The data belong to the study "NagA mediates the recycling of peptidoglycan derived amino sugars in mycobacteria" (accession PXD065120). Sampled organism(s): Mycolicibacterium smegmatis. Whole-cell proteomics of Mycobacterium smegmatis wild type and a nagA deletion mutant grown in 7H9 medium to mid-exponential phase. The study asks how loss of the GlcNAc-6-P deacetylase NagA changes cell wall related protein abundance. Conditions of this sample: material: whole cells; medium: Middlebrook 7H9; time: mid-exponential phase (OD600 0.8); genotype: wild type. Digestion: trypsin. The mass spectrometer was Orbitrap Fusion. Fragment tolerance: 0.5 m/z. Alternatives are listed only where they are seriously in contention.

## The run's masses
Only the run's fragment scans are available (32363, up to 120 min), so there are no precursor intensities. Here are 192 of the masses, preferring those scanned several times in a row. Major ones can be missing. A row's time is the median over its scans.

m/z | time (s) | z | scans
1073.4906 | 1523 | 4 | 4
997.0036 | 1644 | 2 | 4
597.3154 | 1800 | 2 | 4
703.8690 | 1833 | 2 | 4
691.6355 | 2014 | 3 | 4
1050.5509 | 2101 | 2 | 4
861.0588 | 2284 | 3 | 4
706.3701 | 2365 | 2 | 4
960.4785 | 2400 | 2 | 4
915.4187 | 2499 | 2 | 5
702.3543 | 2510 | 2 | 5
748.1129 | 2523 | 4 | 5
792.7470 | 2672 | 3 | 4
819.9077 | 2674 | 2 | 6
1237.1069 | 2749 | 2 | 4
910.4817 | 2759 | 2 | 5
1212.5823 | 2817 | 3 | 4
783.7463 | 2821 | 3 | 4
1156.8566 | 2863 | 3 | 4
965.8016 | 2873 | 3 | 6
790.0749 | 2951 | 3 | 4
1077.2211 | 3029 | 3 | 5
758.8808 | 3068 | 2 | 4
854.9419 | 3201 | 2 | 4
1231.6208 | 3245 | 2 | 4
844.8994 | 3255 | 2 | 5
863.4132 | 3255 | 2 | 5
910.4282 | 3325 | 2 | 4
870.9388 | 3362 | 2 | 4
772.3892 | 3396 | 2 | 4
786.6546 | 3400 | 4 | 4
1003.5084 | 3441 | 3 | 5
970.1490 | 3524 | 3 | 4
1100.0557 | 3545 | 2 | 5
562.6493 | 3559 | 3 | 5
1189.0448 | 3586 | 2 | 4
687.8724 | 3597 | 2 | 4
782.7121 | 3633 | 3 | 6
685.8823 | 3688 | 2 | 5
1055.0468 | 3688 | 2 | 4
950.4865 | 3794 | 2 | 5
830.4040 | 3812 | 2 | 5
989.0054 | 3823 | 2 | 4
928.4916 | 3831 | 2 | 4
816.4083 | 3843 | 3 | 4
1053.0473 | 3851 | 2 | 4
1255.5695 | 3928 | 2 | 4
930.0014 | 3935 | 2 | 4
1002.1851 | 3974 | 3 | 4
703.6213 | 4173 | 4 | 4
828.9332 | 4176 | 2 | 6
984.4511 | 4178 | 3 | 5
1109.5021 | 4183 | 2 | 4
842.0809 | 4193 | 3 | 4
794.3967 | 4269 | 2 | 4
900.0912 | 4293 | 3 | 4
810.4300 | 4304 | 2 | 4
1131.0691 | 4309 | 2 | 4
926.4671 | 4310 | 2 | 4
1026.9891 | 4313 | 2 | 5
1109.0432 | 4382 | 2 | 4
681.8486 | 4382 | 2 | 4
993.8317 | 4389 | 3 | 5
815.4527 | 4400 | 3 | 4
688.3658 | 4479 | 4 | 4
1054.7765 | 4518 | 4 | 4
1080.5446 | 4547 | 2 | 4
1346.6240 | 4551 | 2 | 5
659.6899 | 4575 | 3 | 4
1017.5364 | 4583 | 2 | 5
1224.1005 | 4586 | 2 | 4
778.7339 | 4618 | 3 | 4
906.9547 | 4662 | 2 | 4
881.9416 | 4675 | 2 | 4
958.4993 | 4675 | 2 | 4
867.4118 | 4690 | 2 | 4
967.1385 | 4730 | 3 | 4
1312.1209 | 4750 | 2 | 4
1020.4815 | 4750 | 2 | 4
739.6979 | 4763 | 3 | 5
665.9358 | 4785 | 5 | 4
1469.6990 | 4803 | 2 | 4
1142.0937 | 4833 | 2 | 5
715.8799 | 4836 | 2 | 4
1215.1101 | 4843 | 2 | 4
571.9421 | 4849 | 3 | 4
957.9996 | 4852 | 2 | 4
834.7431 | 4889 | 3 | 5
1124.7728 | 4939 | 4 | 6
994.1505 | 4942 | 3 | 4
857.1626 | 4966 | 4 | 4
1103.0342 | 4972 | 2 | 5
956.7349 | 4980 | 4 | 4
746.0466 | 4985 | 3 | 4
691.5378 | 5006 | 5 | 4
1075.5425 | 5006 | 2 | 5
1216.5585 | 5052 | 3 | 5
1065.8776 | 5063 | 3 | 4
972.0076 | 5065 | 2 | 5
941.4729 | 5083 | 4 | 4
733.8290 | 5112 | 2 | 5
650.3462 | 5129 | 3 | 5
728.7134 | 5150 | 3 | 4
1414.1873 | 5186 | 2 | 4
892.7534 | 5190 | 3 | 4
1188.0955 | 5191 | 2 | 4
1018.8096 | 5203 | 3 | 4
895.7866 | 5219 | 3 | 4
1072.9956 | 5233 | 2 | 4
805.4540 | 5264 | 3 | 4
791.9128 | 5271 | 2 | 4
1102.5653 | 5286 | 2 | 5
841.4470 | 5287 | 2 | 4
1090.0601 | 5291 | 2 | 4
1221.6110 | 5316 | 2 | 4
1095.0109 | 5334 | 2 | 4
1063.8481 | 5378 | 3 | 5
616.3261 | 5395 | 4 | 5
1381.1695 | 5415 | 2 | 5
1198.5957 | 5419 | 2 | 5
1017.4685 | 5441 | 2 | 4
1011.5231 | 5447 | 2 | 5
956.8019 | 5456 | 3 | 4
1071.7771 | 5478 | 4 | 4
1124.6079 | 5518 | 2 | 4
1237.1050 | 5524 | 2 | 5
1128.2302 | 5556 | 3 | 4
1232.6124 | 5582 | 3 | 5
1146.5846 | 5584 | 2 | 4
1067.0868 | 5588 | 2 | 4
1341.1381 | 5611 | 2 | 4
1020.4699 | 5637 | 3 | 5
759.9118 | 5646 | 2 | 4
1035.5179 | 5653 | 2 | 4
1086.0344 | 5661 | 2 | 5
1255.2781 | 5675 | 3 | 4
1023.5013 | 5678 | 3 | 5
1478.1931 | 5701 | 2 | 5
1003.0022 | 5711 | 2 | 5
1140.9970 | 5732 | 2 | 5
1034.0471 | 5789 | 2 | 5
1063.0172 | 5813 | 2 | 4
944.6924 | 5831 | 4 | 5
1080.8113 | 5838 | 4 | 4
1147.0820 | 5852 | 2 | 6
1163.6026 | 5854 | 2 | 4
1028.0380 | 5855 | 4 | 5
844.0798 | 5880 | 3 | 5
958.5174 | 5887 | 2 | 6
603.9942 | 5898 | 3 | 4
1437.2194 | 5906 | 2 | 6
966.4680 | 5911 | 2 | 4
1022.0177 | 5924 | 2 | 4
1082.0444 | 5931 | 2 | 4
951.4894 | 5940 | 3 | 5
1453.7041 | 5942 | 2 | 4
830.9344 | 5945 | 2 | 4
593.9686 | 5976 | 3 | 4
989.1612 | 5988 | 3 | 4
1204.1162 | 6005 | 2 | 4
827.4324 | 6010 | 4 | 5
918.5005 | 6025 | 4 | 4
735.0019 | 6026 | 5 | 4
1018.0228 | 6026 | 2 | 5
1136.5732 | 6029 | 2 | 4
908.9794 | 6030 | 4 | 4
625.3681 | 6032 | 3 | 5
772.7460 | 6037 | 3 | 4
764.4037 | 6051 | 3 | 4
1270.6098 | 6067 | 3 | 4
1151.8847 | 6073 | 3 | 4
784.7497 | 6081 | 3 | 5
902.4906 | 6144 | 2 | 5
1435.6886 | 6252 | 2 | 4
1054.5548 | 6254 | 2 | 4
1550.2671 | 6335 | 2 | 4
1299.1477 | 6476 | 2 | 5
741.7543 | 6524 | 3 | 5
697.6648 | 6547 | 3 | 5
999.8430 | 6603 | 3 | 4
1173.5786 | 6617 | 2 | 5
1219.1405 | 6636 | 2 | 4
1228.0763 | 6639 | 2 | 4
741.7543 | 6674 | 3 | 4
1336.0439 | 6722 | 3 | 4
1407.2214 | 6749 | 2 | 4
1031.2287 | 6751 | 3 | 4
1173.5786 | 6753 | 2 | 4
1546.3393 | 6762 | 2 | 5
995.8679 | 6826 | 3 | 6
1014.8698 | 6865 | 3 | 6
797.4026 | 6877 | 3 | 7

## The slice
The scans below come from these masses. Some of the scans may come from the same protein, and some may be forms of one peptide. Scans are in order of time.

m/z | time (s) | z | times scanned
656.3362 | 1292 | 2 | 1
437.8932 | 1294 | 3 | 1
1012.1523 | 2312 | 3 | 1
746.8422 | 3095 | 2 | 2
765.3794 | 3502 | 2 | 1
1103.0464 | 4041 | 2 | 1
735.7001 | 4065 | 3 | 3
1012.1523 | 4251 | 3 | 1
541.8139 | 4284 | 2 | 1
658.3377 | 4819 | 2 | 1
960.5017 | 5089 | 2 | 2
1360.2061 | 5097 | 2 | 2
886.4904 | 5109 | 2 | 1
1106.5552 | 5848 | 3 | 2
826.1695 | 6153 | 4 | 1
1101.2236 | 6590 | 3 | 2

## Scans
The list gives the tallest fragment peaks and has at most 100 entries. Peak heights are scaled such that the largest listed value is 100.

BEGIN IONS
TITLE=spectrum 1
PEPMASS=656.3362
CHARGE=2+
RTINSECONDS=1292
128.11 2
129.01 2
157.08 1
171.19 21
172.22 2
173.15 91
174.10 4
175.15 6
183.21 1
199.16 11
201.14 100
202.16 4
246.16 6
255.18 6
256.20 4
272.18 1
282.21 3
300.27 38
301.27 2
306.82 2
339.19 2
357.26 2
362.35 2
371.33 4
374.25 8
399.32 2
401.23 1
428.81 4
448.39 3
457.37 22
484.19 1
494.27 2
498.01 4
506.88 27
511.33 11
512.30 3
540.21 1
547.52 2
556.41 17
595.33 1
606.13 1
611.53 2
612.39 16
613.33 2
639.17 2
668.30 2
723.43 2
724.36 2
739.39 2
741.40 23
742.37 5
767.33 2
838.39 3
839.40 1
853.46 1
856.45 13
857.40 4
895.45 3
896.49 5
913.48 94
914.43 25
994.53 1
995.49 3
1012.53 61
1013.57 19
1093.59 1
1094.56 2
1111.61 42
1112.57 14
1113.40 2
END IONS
Ion assignments:
a2 173.15
y1 175.15
b2 201.14
y2 246.16
b3-H2O 282.21
b3 300.27
y3-NH3 357.26
y3 374.25
y7^2 428.81
y8^2 457.37
y9^2 506.88
y4 511.33
y4 M+1 512.30
y10^2 556.41
y5 612.39
y5 M+1 613.33
y6 741.40
y6 M+1 742.37
y7-H2O 838.39
y7 856.45
y7 M+1 857.40
y8-H2O 895.45
y8-NH3 896.49
y8 913.48
y8 M+1 914.43
y9-NH3 995.49
y9 1012.53
y9 M+1 1013.57
y10 1111.61
y10 M+1 1112.57
Peptide call: TVVVGDETHQAR, confident
Protein: Thioredoxin reductase (trxB, I7FW12)

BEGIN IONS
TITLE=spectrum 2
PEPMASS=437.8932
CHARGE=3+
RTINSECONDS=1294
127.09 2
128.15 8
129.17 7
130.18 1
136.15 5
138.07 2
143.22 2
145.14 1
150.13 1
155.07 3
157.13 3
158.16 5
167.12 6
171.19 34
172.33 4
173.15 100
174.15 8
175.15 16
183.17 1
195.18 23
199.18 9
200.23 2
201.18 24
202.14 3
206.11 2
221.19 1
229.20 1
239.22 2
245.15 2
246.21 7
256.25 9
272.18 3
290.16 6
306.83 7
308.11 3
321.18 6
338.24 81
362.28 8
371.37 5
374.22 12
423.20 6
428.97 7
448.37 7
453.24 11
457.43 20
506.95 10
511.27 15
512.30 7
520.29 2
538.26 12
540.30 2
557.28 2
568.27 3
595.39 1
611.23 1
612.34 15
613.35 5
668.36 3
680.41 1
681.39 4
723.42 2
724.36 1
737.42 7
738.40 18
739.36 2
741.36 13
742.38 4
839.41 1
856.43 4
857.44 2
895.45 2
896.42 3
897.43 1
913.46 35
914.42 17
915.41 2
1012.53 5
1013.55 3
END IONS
Same neutral mass as scan 1, at another charge and at about the same time. Shared peaks include that scan's y5, y6, y7, y7^2, y8, y8^2, y9 and y9^2.
Ion assignments:
y1-H2O 157.13
y1-NH3 158.16
a2 173.15
y1 175.15
b2 201.18
y2 246.21
y4^2 256.25
a3 272.18
y5^2 306.83
y9^3 338.24
y3 374.22
y7^2 428.97
y8^2 457.43
y9^2 506.95
y4 511.27
y4 M+1 512.30
y5 612.34
y5 M+1 613.35
y6-H2O 723.42
y6 741.36
y6 M+1 742.38
y7 856.43
y7 M+1 857.44
y8-NH3 896.42
y8-NH3 M+1 897.43
y8 913.46
y8 M+1 914.42
y9 1012.53
y9 M+1 1013.55
Peptide call: TVVVGDETHQAR, confident
Protein: Thioredoxin reductase (trxB, I7FW12)

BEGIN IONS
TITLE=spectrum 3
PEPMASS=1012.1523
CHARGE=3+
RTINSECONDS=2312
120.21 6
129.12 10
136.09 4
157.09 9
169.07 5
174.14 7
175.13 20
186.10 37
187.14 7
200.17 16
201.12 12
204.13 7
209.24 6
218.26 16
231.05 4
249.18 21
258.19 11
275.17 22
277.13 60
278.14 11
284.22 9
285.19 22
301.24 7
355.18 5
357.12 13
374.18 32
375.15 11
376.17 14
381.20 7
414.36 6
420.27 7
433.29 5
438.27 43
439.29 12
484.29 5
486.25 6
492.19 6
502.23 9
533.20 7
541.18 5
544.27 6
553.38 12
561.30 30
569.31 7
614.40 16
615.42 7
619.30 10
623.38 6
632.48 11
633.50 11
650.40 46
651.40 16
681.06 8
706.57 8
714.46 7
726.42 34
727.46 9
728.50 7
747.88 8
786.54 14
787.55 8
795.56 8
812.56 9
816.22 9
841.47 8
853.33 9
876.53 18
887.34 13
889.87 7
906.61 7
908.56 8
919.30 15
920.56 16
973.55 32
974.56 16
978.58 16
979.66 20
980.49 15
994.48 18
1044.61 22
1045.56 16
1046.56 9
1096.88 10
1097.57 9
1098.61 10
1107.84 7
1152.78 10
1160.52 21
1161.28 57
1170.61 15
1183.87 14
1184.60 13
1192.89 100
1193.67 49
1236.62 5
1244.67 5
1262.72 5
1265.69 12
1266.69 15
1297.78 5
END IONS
Ion assignments:
immonium F 120.21
y1-H2O 129.12
a2 175.13
y2-H2O 200.17
y4^2 209.24
y2 218.26
b3-H2O 284.22
y6 561.30
y7-H2O 614.40
y7-H2O M+1 615.42
y7 632.48
y10 887.34
y30^3 978.58
y23^2 1096.88
Peptide call: TTVHSVFAAGDTC(cam)TEEPSVASAIAAGSQAAK, probable
Protein: FAD-dependent pyridine nucleotide-disulfide oxidoreductase (MSMEI_0652, I7FDY6)

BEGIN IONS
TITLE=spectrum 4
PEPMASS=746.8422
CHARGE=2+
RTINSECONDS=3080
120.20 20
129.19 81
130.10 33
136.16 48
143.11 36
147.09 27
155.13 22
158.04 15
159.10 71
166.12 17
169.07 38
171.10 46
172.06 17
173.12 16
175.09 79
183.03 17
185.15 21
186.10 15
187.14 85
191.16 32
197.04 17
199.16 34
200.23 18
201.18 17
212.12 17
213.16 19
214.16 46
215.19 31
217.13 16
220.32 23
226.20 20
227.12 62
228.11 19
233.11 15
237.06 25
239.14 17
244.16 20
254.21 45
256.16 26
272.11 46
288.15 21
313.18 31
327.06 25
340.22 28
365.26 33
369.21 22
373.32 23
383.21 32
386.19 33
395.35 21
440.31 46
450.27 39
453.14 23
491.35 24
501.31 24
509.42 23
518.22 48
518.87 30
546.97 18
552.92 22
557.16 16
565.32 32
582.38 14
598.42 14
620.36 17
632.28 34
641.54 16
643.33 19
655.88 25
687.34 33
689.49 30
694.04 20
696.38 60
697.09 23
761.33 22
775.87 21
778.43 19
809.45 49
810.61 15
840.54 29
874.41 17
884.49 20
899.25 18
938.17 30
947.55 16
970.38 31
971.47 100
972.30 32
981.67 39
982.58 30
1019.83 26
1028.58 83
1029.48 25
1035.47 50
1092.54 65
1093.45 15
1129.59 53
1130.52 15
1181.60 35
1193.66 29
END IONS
Ion assignments:
a2 159.10
b2-H2O 169.07
y1 175.09
b2 187.14
a3 272.11
a4 373.32
b4-H2O 383.21
b5-H2O 440.31
y3 450.27
y8^2 518.22
y9^2 546.97
y4 565.32
y5 696.38
y6 809.45
y6 M+1 810.61
y8 1035.47
y9 1092.54
y9 M+1 1093.45
y10 1193.66
Peptide call: EGITGPELMDQM(ox)R, confident
Protein: Thioredoxin reductase (trxB, I7FW12)

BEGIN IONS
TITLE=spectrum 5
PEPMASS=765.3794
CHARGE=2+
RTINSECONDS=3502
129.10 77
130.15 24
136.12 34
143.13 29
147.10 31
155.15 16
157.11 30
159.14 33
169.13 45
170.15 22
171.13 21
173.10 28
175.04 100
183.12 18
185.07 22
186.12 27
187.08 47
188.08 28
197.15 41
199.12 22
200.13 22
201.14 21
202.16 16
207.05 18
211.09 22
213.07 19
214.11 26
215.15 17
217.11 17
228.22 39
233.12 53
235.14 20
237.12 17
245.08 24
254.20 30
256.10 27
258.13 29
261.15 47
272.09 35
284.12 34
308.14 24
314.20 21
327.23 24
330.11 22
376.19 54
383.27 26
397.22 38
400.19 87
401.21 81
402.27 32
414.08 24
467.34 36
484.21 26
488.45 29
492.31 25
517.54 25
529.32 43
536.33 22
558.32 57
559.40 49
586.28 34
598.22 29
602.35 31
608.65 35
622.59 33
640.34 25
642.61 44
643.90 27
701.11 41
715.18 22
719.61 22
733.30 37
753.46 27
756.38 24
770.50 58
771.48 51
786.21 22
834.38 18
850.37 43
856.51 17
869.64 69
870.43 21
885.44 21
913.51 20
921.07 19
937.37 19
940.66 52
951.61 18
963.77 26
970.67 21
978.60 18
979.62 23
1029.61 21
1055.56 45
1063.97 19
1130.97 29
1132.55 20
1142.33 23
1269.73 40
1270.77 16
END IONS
Ion assignments:
y1-H2O 129.10
y1 147.10
y2-H2O 228.22
a2 233.12
b2 261.15
b3 376.19
y4-NH3 383.27
y4 400.19
y5 529.32
y7-NH3 753.46
p-H2O^2 756.38
y7 770.50
y8 869.64
y9 940.66
y10 1055.56
y12 1269.73
y12 M+1 1270.77
Peptide call: MEDVDAVQLEGPVK, confident
Protein: Thioredoxin reductase (trxB, I7FW12)

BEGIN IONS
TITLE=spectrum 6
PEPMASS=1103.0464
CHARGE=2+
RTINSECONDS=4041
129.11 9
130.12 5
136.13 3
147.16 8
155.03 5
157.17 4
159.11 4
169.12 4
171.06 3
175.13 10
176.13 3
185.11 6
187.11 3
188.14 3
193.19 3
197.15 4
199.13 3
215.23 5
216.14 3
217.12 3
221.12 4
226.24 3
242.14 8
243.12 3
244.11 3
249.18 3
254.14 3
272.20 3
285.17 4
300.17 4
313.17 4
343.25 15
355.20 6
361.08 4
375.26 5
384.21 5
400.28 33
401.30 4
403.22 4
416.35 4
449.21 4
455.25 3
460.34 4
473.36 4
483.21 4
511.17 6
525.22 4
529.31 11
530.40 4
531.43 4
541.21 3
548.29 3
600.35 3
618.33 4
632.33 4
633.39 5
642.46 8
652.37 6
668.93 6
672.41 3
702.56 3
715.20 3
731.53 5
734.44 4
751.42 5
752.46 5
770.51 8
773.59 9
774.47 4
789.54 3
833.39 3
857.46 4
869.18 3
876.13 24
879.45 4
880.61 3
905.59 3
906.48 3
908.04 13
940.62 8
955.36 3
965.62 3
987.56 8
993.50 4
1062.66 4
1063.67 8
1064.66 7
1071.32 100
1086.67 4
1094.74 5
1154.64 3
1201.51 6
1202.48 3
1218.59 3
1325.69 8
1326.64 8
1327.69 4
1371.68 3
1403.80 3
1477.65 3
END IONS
Relative to scan 5, this peptide measures about 675.33 Da heavier. Recurring here: that scan's y1, y4, y5, y7 and y9.
Ion assignments:
y1-H2O 129.11
y1 147.16
b2-H2O 187.11
y3 343.25
y4 400.28
y4 M+1 401.30
y5 529.31
y5 M+1 530.40
a6 632.33
y7-H2O 752.46
y7 770.51
y14^2 773.59
y16^2 908.04
y9 940.62
y11 1154.64
Peptide call: FGADLRM(ox)EDVDAVQLEGPVK, confident
Protein: Thioredoxin reductase (trxB, I7FW12)

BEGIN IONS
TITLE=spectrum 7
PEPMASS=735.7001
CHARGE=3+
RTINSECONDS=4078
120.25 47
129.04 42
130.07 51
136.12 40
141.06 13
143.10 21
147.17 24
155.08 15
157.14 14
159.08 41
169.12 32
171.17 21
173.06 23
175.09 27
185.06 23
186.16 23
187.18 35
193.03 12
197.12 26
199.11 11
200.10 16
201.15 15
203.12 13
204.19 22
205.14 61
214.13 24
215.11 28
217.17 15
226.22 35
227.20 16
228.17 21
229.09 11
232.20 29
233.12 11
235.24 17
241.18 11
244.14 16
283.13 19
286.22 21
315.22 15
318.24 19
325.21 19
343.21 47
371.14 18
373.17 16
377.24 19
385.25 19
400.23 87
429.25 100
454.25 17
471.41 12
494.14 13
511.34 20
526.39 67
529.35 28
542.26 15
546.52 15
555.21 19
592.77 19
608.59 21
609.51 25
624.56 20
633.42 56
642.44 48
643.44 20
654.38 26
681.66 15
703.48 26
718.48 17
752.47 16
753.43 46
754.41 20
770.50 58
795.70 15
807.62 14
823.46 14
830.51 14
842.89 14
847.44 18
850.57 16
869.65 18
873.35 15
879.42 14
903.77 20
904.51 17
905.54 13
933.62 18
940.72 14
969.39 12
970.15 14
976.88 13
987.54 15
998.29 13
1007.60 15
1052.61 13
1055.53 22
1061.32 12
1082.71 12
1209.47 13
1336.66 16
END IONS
The same neutral mass as scan 6, in a different charge state. The peaks in common include that scan's y1, y3, y4, y5, y7 and y9.
Ion assignments:
immonium F 120.25
y1 147.17
b2 205.14
y2-H2O 228.17
y3 343.21
b4-H2O 373.17
y4 400.23
y5-H2O 511.34
b9^2 526.39
y5 529.35
b11^2 633.42
y6 642.44
y6 M+1 643.44
b13^2 718.48
y7-H2O 752.47
y7-NH3 753.43
y7-NH3 M+1 754.41
y7 770.50
y8 869.65
y9 940.72
y10 1055.53
b12 1336.66
Peptide call: FGADLRM(ox)EDVDAVQLEGPVK, confident
Protein: Thioredoxin reductase (trxB, I7FW12)

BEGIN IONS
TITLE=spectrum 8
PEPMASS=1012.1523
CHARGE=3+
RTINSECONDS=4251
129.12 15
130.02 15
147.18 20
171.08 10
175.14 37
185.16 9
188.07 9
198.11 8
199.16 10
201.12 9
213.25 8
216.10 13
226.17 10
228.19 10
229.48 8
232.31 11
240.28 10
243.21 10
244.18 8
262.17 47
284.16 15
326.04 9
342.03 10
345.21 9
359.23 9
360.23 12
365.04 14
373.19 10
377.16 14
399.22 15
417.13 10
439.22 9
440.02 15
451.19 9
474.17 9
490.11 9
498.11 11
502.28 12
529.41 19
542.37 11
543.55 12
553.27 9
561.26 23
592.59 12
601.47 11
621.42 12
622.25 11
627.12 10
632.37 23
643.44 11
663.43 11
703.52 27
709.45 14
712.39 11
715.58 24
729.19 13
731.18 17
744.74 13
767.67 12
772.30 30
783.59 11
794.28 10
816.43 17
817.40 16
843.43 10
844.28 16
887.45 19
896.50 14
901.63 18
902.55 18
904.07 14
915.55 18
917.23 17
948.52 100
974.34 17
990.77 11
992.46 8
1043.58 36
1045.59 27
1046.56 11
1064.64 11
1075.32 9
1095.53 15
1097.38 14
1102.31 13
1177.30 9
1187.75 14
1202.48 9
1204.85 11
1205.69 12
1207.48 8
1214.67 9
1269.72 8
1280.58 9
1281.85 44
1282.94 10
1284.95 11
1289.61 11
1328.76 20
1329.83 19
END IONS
Same precursor as scan 3, but 32 min later. Shared peaks include that scan's y6, y7 and y10.
Ion assignments:
y1-H2O 129.12
y1 147.18
a2 175.14
y2-NH3 201.12
b3-H2O 284.16
y4-H2O 399.22
y4 417.13
b4 439.22
y6 561.26
y7 632.37
b7 772.30
y9 816.43
b8 843.43
y10 887.45
b9-H2O 896.50
y12 1045.59
y12 M+1 1046.56
y25^2 1205.69
y14-NH3 1214.67
y15 1328.76
y15 M+1 1329.83
Peptide call: TTVHSVFAAGDTC(cam)TEEPSVASAIAAGSQAAK, confident
Protein: FAD-dependent pyridine nucleotide-disulfide oxidoreductase (MSMEI_0652, I7FDY6)

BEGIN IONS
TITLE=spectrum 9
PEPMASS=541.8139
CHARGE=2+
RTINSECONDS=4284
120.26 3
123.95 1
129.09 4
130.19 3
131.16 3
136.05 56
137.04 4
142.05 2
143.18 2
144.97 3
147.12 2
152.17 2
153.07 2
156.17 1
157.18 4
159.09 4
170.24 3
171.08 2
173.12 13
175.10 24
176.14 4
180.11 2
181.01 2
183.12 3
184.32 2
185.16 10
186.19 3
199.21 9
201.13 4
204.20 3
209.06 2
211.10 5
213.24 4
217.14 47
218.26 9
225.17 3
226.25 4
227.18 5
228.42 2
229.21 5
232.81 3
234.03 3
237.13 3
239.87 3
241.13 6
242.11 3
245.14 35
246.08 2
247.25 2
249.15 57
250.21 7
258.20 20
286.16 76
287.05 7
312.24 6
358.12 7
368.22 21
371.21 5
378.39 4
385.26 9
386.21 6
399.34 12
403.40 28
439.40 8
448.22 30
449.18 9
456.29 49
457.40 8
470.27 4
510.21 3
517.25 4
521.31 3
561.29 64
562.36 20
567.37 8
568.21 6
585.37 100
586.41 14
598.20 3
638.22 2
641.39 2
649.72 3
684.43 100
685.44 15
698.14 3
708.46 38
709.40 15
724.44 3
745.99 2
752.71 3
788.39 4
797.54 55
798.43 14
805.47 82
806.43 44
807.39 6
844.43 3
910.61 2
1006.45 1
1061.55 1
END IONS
Ion assignments:
y1-H2O 157.18
b2 173.12
y1 175.10
a3 258.20
b3 286.16
y3-NH3 368.22
a4 371.21
y3 385.26
b4 399.34
y4 456.29
y4 M+1 457.40
y5-H2O 567.37
y5 585.37
y5 M+1 586.41
y6 684.43
y6 M+1 685.44
y7 797.54
y7 M+1 798.43
Peptide call: DGLLVEAPLR, confident
Protein: FAD-dependent pyridine nucleotide-disulfide oxidoreductase (MSMEI_0652, I7FDY6)

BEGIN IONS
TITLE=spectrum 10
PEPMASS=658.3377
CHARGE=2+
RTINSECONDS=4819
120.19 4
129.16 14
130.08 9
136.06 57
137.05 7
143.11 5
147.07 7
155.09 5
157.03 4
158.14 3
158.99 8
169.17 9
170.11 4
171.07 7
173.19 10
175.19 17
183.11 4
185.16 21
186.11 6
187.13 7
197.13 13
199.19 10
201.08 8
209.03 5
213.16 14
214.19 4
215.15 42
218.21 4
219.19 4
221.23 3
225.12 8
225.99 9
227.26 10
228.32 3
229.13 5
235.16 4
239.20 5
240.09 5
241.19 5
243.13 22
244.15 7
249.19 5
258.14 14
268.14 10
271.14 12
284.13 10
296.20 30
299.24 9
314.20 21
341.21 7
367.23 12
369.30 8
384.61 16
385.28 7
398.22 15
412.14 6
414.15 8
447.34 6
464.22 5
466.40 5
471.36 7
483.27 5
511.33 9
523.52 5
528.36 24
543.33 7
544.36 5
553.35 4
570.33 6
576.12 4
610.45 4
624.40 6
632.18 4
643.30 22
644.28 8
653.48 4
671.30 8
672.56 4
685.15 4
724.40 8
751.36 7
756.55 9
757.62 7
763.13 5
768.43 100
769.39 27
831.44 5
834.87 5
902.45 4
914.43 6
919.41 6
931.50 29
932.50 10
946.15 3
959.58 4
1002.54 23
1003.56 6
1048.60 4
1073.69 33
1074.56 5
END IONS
Ion assignments:
immonium F 120.19
immonium Y 136.06
y1 175.19
a2 215.15
b2-H2O 225.12
b2 243.13
b3-H2O 296.20
b3 314.20
b4-H2O 367.23
b4 385.28
y4-NH3 553.35
y4 570.33
y5 671.30
y6-NH3 751.36
y6 768.43
y6 M+1 769.39
y7-NH3 914.43
y7 931.50
y7 M+1 932.50
y8 1002.54
y8 M+1 1003.56
y9 1073.69
y9 M+1 1074.56
Peptide call: ELAAYPTFTFR, confident
Protein: FAD-dependent pyridine nucleotide-disulfide oxidoreductase (MSMEI_0652, I7FDY6)

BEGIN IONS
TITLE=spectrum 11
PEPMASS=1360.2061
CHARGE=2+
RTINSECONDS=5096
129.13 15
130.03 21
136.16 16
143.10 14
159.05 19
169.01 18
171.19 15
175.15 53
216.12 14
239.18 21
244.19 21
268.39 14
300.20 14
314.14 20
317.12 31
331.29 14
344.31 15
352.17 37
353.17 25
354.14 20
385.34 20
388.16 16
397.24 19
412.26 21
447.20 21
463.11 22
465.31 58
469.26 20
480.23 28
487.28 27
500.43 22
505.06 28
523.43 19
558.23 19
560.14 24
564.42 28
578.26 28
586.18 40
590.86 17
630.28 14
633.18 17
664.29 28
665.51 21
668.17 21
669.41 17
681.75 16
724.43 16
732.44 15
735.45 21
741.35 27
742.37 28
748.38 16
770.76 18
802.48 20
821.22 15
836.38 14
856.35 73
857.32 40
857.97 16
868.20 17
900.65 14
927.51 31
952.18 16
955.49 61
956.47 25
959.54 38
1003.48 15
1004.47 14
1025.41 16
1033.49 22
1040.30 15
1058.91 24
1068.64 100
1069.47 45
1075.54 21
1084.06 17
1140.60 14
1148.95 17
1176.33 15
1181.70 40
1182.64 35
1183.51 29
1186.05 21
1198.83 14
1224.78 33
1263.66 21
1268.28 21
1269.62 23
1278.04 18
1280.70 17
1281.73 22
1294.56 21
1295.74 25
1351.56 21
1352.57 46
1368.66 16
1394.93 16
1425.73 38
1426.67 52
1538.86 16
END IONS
Ion assignments:
immonium Y 136.16
b2-H2O 171.19
y1 175.15
y3-NH3 300.20
y3 317.12
y4 480.23
b5-H2O 487.28
b5 505.06
b6-H2O 586.18
y6 664.29
b7-NH3 724.43
y7 735.45
b7 741.35
y8 836.38
b8 856.35
b8 M+1 857.32
a9 927.51
b9 955.49
b9 M+1 956.47
b10 1068.64
b10 M+1 1069.47
b11 1181.70
b11 M+1 1182.64
y12 1224.78
y13-H2O 1263.66
y13 1281.73
b12 1294.56
y14 1368.66
y15 1425.73
y16 1538.86
Peptide call: STSQTVHDVIIIGSGPAGYTAAIYAAR, confident
Protein: Thioredoxin reductase (trxB, I7FW12)

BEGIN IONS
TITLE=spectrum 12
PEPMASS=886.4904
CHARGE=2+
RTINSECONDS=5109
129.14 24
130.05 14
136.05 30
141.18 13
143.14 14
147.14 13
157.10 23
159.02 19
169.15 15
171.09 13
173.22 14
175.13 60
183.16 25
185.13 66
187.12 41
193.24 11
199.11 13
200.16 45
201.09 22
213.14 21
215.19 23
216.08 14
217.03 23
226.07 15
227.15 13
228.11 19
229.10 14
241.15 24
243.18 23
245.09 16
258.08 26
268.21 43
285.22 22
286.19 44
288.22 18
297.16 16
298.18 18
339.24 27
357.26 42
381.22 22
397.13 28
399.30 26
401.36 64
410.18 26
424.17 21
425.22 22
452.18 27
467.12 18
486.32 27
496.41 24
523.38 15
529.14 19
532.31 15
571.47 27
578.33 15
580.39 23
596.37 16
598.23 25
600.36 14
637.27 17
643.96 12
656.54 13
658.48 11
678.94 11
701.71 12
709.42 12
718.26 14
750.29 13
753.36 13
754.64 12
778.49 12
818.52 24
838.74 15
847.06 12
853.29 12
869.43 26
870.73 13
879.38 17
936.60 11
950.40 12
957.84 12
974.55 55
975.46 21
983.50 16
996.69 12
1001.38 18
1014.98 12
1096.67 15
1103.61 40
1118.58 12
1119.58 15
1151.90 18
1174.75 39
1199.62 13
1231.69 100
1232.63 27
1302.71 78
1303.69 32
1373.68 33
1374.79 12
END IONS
Ion assignments:
y1-H2O or a2 157.10
y1 175.13
b2 185.13
b3-H2O 268.21
b3 286.19
y2 288.22
b4-H2O 381.22
b4 399.30
b6-H2O 523.38
y4 532.31
b7-H2O 580.39
b7 598.23
y7 818.52
b11-H2O 936.60
y9 974.55
y9 M+1 975.46
y10 1103.61
y11 1174.75
y12 1231.69
y12 M+1 1232.63
y13 1302.71
y13 M+1 1303.69
y14 1373.68
y14 M+1 1374.79
Peptide call: LATLAAGAEGVNTALMLR, confident
Protein: FAD-dependent pyridine nucleotide-disulfide oxidoreductase (MSMEI_0652, I7FDY6)

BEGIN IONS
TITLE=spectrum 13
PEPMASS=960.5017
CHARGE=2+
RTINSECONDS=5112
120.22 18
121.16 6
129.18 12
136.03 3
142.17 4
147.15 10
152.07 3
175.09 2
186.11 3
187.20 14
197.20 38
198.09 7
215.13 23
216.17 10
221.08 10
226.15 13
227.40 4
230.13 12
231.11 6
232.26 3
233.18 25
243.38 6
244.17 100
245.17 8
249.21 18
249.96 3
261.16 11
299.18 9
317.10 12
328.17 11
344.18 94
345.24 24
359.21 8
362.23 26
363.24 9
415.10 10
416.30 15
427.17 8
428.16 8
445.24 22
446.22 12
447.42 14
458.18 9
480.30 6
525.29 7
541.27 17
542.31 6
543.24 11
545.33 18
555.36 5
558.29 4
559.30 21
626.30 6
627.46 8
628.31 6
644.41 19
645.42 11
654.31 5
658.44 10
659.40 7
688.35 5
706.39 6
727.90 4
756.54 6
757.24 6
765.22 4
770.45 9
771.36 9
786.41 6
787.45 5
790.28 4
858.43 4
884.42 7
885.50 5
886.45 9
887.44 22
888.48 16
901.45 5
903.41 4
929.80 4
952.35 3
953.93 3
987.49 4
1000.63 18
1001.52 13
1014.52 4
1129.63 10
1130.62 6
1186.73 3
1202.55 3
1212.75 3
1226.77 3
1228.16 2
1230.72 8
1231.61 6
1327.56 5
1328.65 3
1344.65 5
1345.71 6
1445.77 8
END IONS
Ion assignments:
immonium F 120.22
y1-H2O 129.18
y1 147.15
a2 187.20
b2-H2O 197.20
b2 215.13
y2-H2O 226.15
y2 244.17
b3-H2O 344.18
y3 359.21
b3 362.23
b3 M+1 363.24
y4 416.30
y5 545.33
b5-H2O 558.29
b5-NH3 559.30
y6 658.44
y7 786.41
y8 887.44
b8-NH3 903.41
y9 1000.63
y9 M+1 1001.52
y10 1129.63
y10 M+1 1130.62
y11 1230.72
y11 M+1 1231.61
y12-NH3 1327.56
y12-NH3 M+1 1328.65
y12 1344.65
y13 1445.77
Peptide call: ITFLTNTEITQIEGDPK, confident
Protein: Thioredoxin reductase (trxB, I7FW12)

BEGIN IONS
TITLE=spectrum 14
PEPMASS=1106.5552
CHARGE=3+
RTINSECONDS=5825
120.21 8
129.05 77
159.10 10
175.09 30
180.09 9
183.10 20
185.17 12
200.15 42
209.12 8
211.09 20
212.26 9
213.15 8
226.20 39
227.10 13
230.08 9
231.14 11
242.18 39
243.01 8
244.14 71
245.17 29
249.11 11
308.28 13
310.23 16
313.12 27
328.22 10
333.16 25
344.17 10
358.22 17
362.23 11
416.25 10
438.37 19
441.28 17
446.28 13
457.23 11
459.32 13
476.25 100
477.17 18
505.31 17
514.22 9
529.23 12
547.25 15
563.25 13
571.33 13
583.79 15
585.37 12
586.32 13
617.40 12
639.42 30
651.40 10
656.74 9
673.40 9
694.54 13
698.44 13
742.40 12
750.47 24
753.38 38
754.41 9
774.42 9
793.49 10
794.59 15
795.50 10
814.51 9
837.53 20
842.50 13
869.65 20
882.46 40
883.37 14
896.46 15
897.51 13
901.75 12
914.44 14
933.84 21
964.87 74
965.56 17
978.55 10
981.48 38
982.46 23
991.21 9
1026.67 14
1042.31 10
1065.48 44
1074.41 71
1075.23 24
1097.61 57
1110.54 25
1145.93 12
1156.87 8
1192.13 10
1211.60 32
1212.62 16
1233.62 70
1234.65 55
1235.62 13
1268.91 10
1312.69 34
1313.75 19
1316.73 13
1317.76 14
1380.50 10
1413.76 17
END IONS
Ion assignments:
immonium F 120.21
y1 175.09
b2-NH3 183.10
b2 200.15
b3 313.12
y3-NH3 362.23
b4 441.28
y4 476.25
y4 M+1 477.17
y5 639.42
b6 651.40
b7 750.47
y6 753.38
y6 M+1 754.41
y14^2 837.53
y7 882.46
y7 M+1 883.37
y16^2 901.75
y8 981.48
y8 M+1 982.46
b9 1026.67
y9 1110.54
y10 1211.60
y10 M+1 1212.62
b12 or y11 1312.69
y12 1413.76
Peptide call: AQLKPLVFEGTQFGGALM(ox)TTTEVENYPGFR, confident
Protein: Thioredoxin reductase (trxB, I7FW12)

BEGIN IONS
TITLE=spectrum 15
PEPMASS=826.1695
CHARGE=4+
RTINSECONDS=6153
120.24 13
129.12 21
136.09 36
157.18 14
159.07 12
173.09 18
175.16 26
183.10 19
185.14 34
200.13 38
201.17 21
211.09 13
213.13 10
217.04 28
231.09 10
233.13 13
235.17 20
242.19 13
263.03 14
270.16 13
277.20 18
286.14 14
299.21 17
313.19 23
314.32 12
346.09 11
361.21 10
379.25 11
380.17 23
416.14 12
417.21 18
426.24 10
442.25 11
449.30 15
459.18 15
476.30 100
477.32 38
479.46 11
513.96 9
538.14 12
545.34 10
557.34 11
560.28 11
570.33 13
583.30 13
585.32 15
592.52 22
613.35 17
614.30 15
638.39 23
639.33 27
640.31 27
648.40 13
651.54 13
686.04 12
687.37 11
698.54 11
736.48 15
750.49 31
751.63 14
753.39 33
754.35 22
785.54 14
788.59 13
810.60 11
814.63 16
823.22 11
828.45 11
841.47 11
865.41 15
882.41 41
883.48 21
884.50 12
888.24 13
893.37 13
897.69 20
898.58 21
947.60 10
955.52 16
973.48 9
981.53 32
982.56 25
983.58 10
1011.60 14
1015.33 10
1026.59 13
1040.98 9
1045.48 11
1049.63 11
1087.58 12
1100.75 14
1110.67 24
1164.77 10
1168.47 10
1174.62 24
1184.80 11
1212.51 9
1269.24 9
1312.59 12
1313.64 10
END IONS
Relative to scan 14, this peptide measures about 15.99 Da lighter. The peaks in common include that scan's b7, b9, y1, y4, y5, y6, y7 and y8. Shifted by that mass, divided by the ion's charge: that scan's y16^2 to 893.37.
Ion assignments:
immonium F 120.24
immonium Y 136.09
y1 175.16
b2-NH3 183.10
b2 200.13
b3 313.19
y3-H2O 361.21
y3 379.25
b8^2 449.30
y4 476.30
y4 M+1 477.32
b9^2 513.96
y5 639.33
b7 750.49
b7 M+1 751.63
y6 753.39
b16^2 823.22
y7-NH3 or y15^2 865.41
y7 882.41
y7 M+1 883.48
y16^2 893.37
y8 981.53
y8 M+1 982.56
b9 1026.59
y11 1312.59
y11 M+1 1313.64
Peptide call: AQLKPLVFEGTQFGGALMTTTEVENYPGFR, confident
Protein: Thioredoxin reductase (trxB, I7FW12)

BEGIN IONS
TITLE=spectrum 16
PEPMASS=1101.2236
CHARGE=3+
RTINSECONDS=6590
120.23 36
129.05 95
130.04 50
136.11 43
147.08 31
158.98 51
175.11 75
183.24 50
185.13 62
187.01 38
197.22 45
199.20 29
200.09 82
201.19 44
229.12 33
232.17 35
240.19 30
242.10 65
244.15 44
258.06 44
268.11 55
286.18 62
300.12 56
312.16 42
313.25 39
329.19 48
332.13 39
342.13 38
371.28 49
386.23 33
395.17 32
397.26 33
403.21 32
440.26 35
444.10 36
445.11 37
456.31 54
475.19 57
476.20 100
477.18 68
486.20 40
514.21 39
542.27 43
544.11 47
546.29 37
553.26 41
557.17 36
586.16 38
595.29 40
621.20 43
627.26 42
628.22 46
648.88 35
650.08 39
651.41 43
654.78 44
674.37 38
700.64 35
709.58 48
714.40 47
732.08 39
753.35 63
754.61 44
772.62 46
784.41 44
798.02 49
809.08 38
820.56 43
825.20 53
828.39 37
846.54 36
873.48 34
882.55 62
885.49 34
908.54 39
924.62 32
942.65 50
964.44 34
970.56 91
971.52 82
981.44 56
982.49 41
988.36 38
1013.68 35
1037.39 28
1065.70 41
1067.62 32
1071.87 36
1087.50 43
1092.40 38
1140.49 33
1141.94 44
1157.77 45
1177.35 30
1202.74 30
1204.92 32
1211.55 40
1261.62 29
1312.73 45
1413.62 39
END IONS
Same neutral mass as scan 15, at another charge, but 7 min later. Recurring here: that scan's b2, y1, y4, y6 and y8.
Ion assignments:
immonium Y 136.11
y1 175.11
b2 200.09
y4 476.20
b6 651.41
y6 753.35
y8 981.44
y8 M+1 982.49
b20-H2O^2 or b20-NH3^2 1037.39
y10 1211.55
b12 or y11 1312.73
y12 1413.62
Peptide call: AQLKPLVFEGTQFGGALMTTTEVENYPGFR, confident
Protein: Thioredoxin reductase (trxB, I7FW12)

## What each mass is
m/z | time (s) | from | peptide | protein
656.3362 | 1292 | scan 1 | TVVVGDETHQAR | trxB
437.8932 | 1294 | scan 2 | TVVVGDETHQAR | trxB
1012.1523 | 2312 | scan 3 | TTVHSVFAAGDTC(cam)TEEPSVASAIAAGSQAAK | FAD-dependent pyridine nucleotide-disulfide oxidoreductase (I7FDY6)
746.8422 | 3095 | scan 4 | EGITGPELMDQM(ox)R | trxB
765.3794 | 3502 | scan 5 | MEDVDAVQLEGPVK | trxB
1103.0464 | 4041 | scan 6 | FGADLRM(ox)EDVDAVQLEGPVK | trxB
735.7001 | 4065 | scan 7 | FGADLRM(ox)EDVDAVQLEGPVK | trxB
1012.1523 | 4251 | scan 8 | TTVHSVFAAGDTC(cam)TEEPSVASAIAAGSQAAK | FAD-dependent pyridine nucleotide-disulfide oxidoreductase (I7FDY6)
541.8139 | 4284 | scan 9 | DGLLVEAPLR | FAD-dependent pyridine nucleotide-disulfide oxidoreductase (I7FDY6)
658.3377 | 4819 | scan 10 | ELAAYPTFTFR | FAD-dependent pyridine nucleotide-disulfide oxidoreductase (I7FDY6)
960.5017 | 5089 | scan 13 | ITFLTNTEITQIEGDPK | trxB
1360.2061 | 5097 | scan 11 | STSQTVHDVIIIGSGPAGYTAAIYAAR | trxB
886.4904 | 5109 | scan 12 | LATLAAGAEGVNTALMLR | FAD-dependent pyridine nucleotide-disulfide oxidoreductase (I7FDY6)
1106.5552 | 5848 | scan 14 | AQLKPLVFEGTQFGGALM(ox)TTTEVENYPGFR | trxB
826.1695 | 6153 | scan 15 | AQLKPLVFEGTQFGGALMTTTEVENYPGFR | trxB
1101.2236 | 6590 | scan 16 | AQLKPLVFEGTQFGGALMTTTEVENYPGFR | trxB

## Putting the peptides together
- Scans 1, 2, 4, 5, 6, 7, 11, 13, 14, 15 and 16: 7 peptides of Thioredoxin reductase (trxB, I7FW12). These scans cover residues 2-71, 77-108 and 198-214 of its 311 residues.
- Scans 3, 8, 9, 10 and 12: 4 peptides of FAD-dependent pyridine nucleotide-disulfide oxidoreductase (MSMEI_0652, I7FDY6). These scans cover residues 67-77, 146-163, 223-232 and 263-293 of its 313 residues.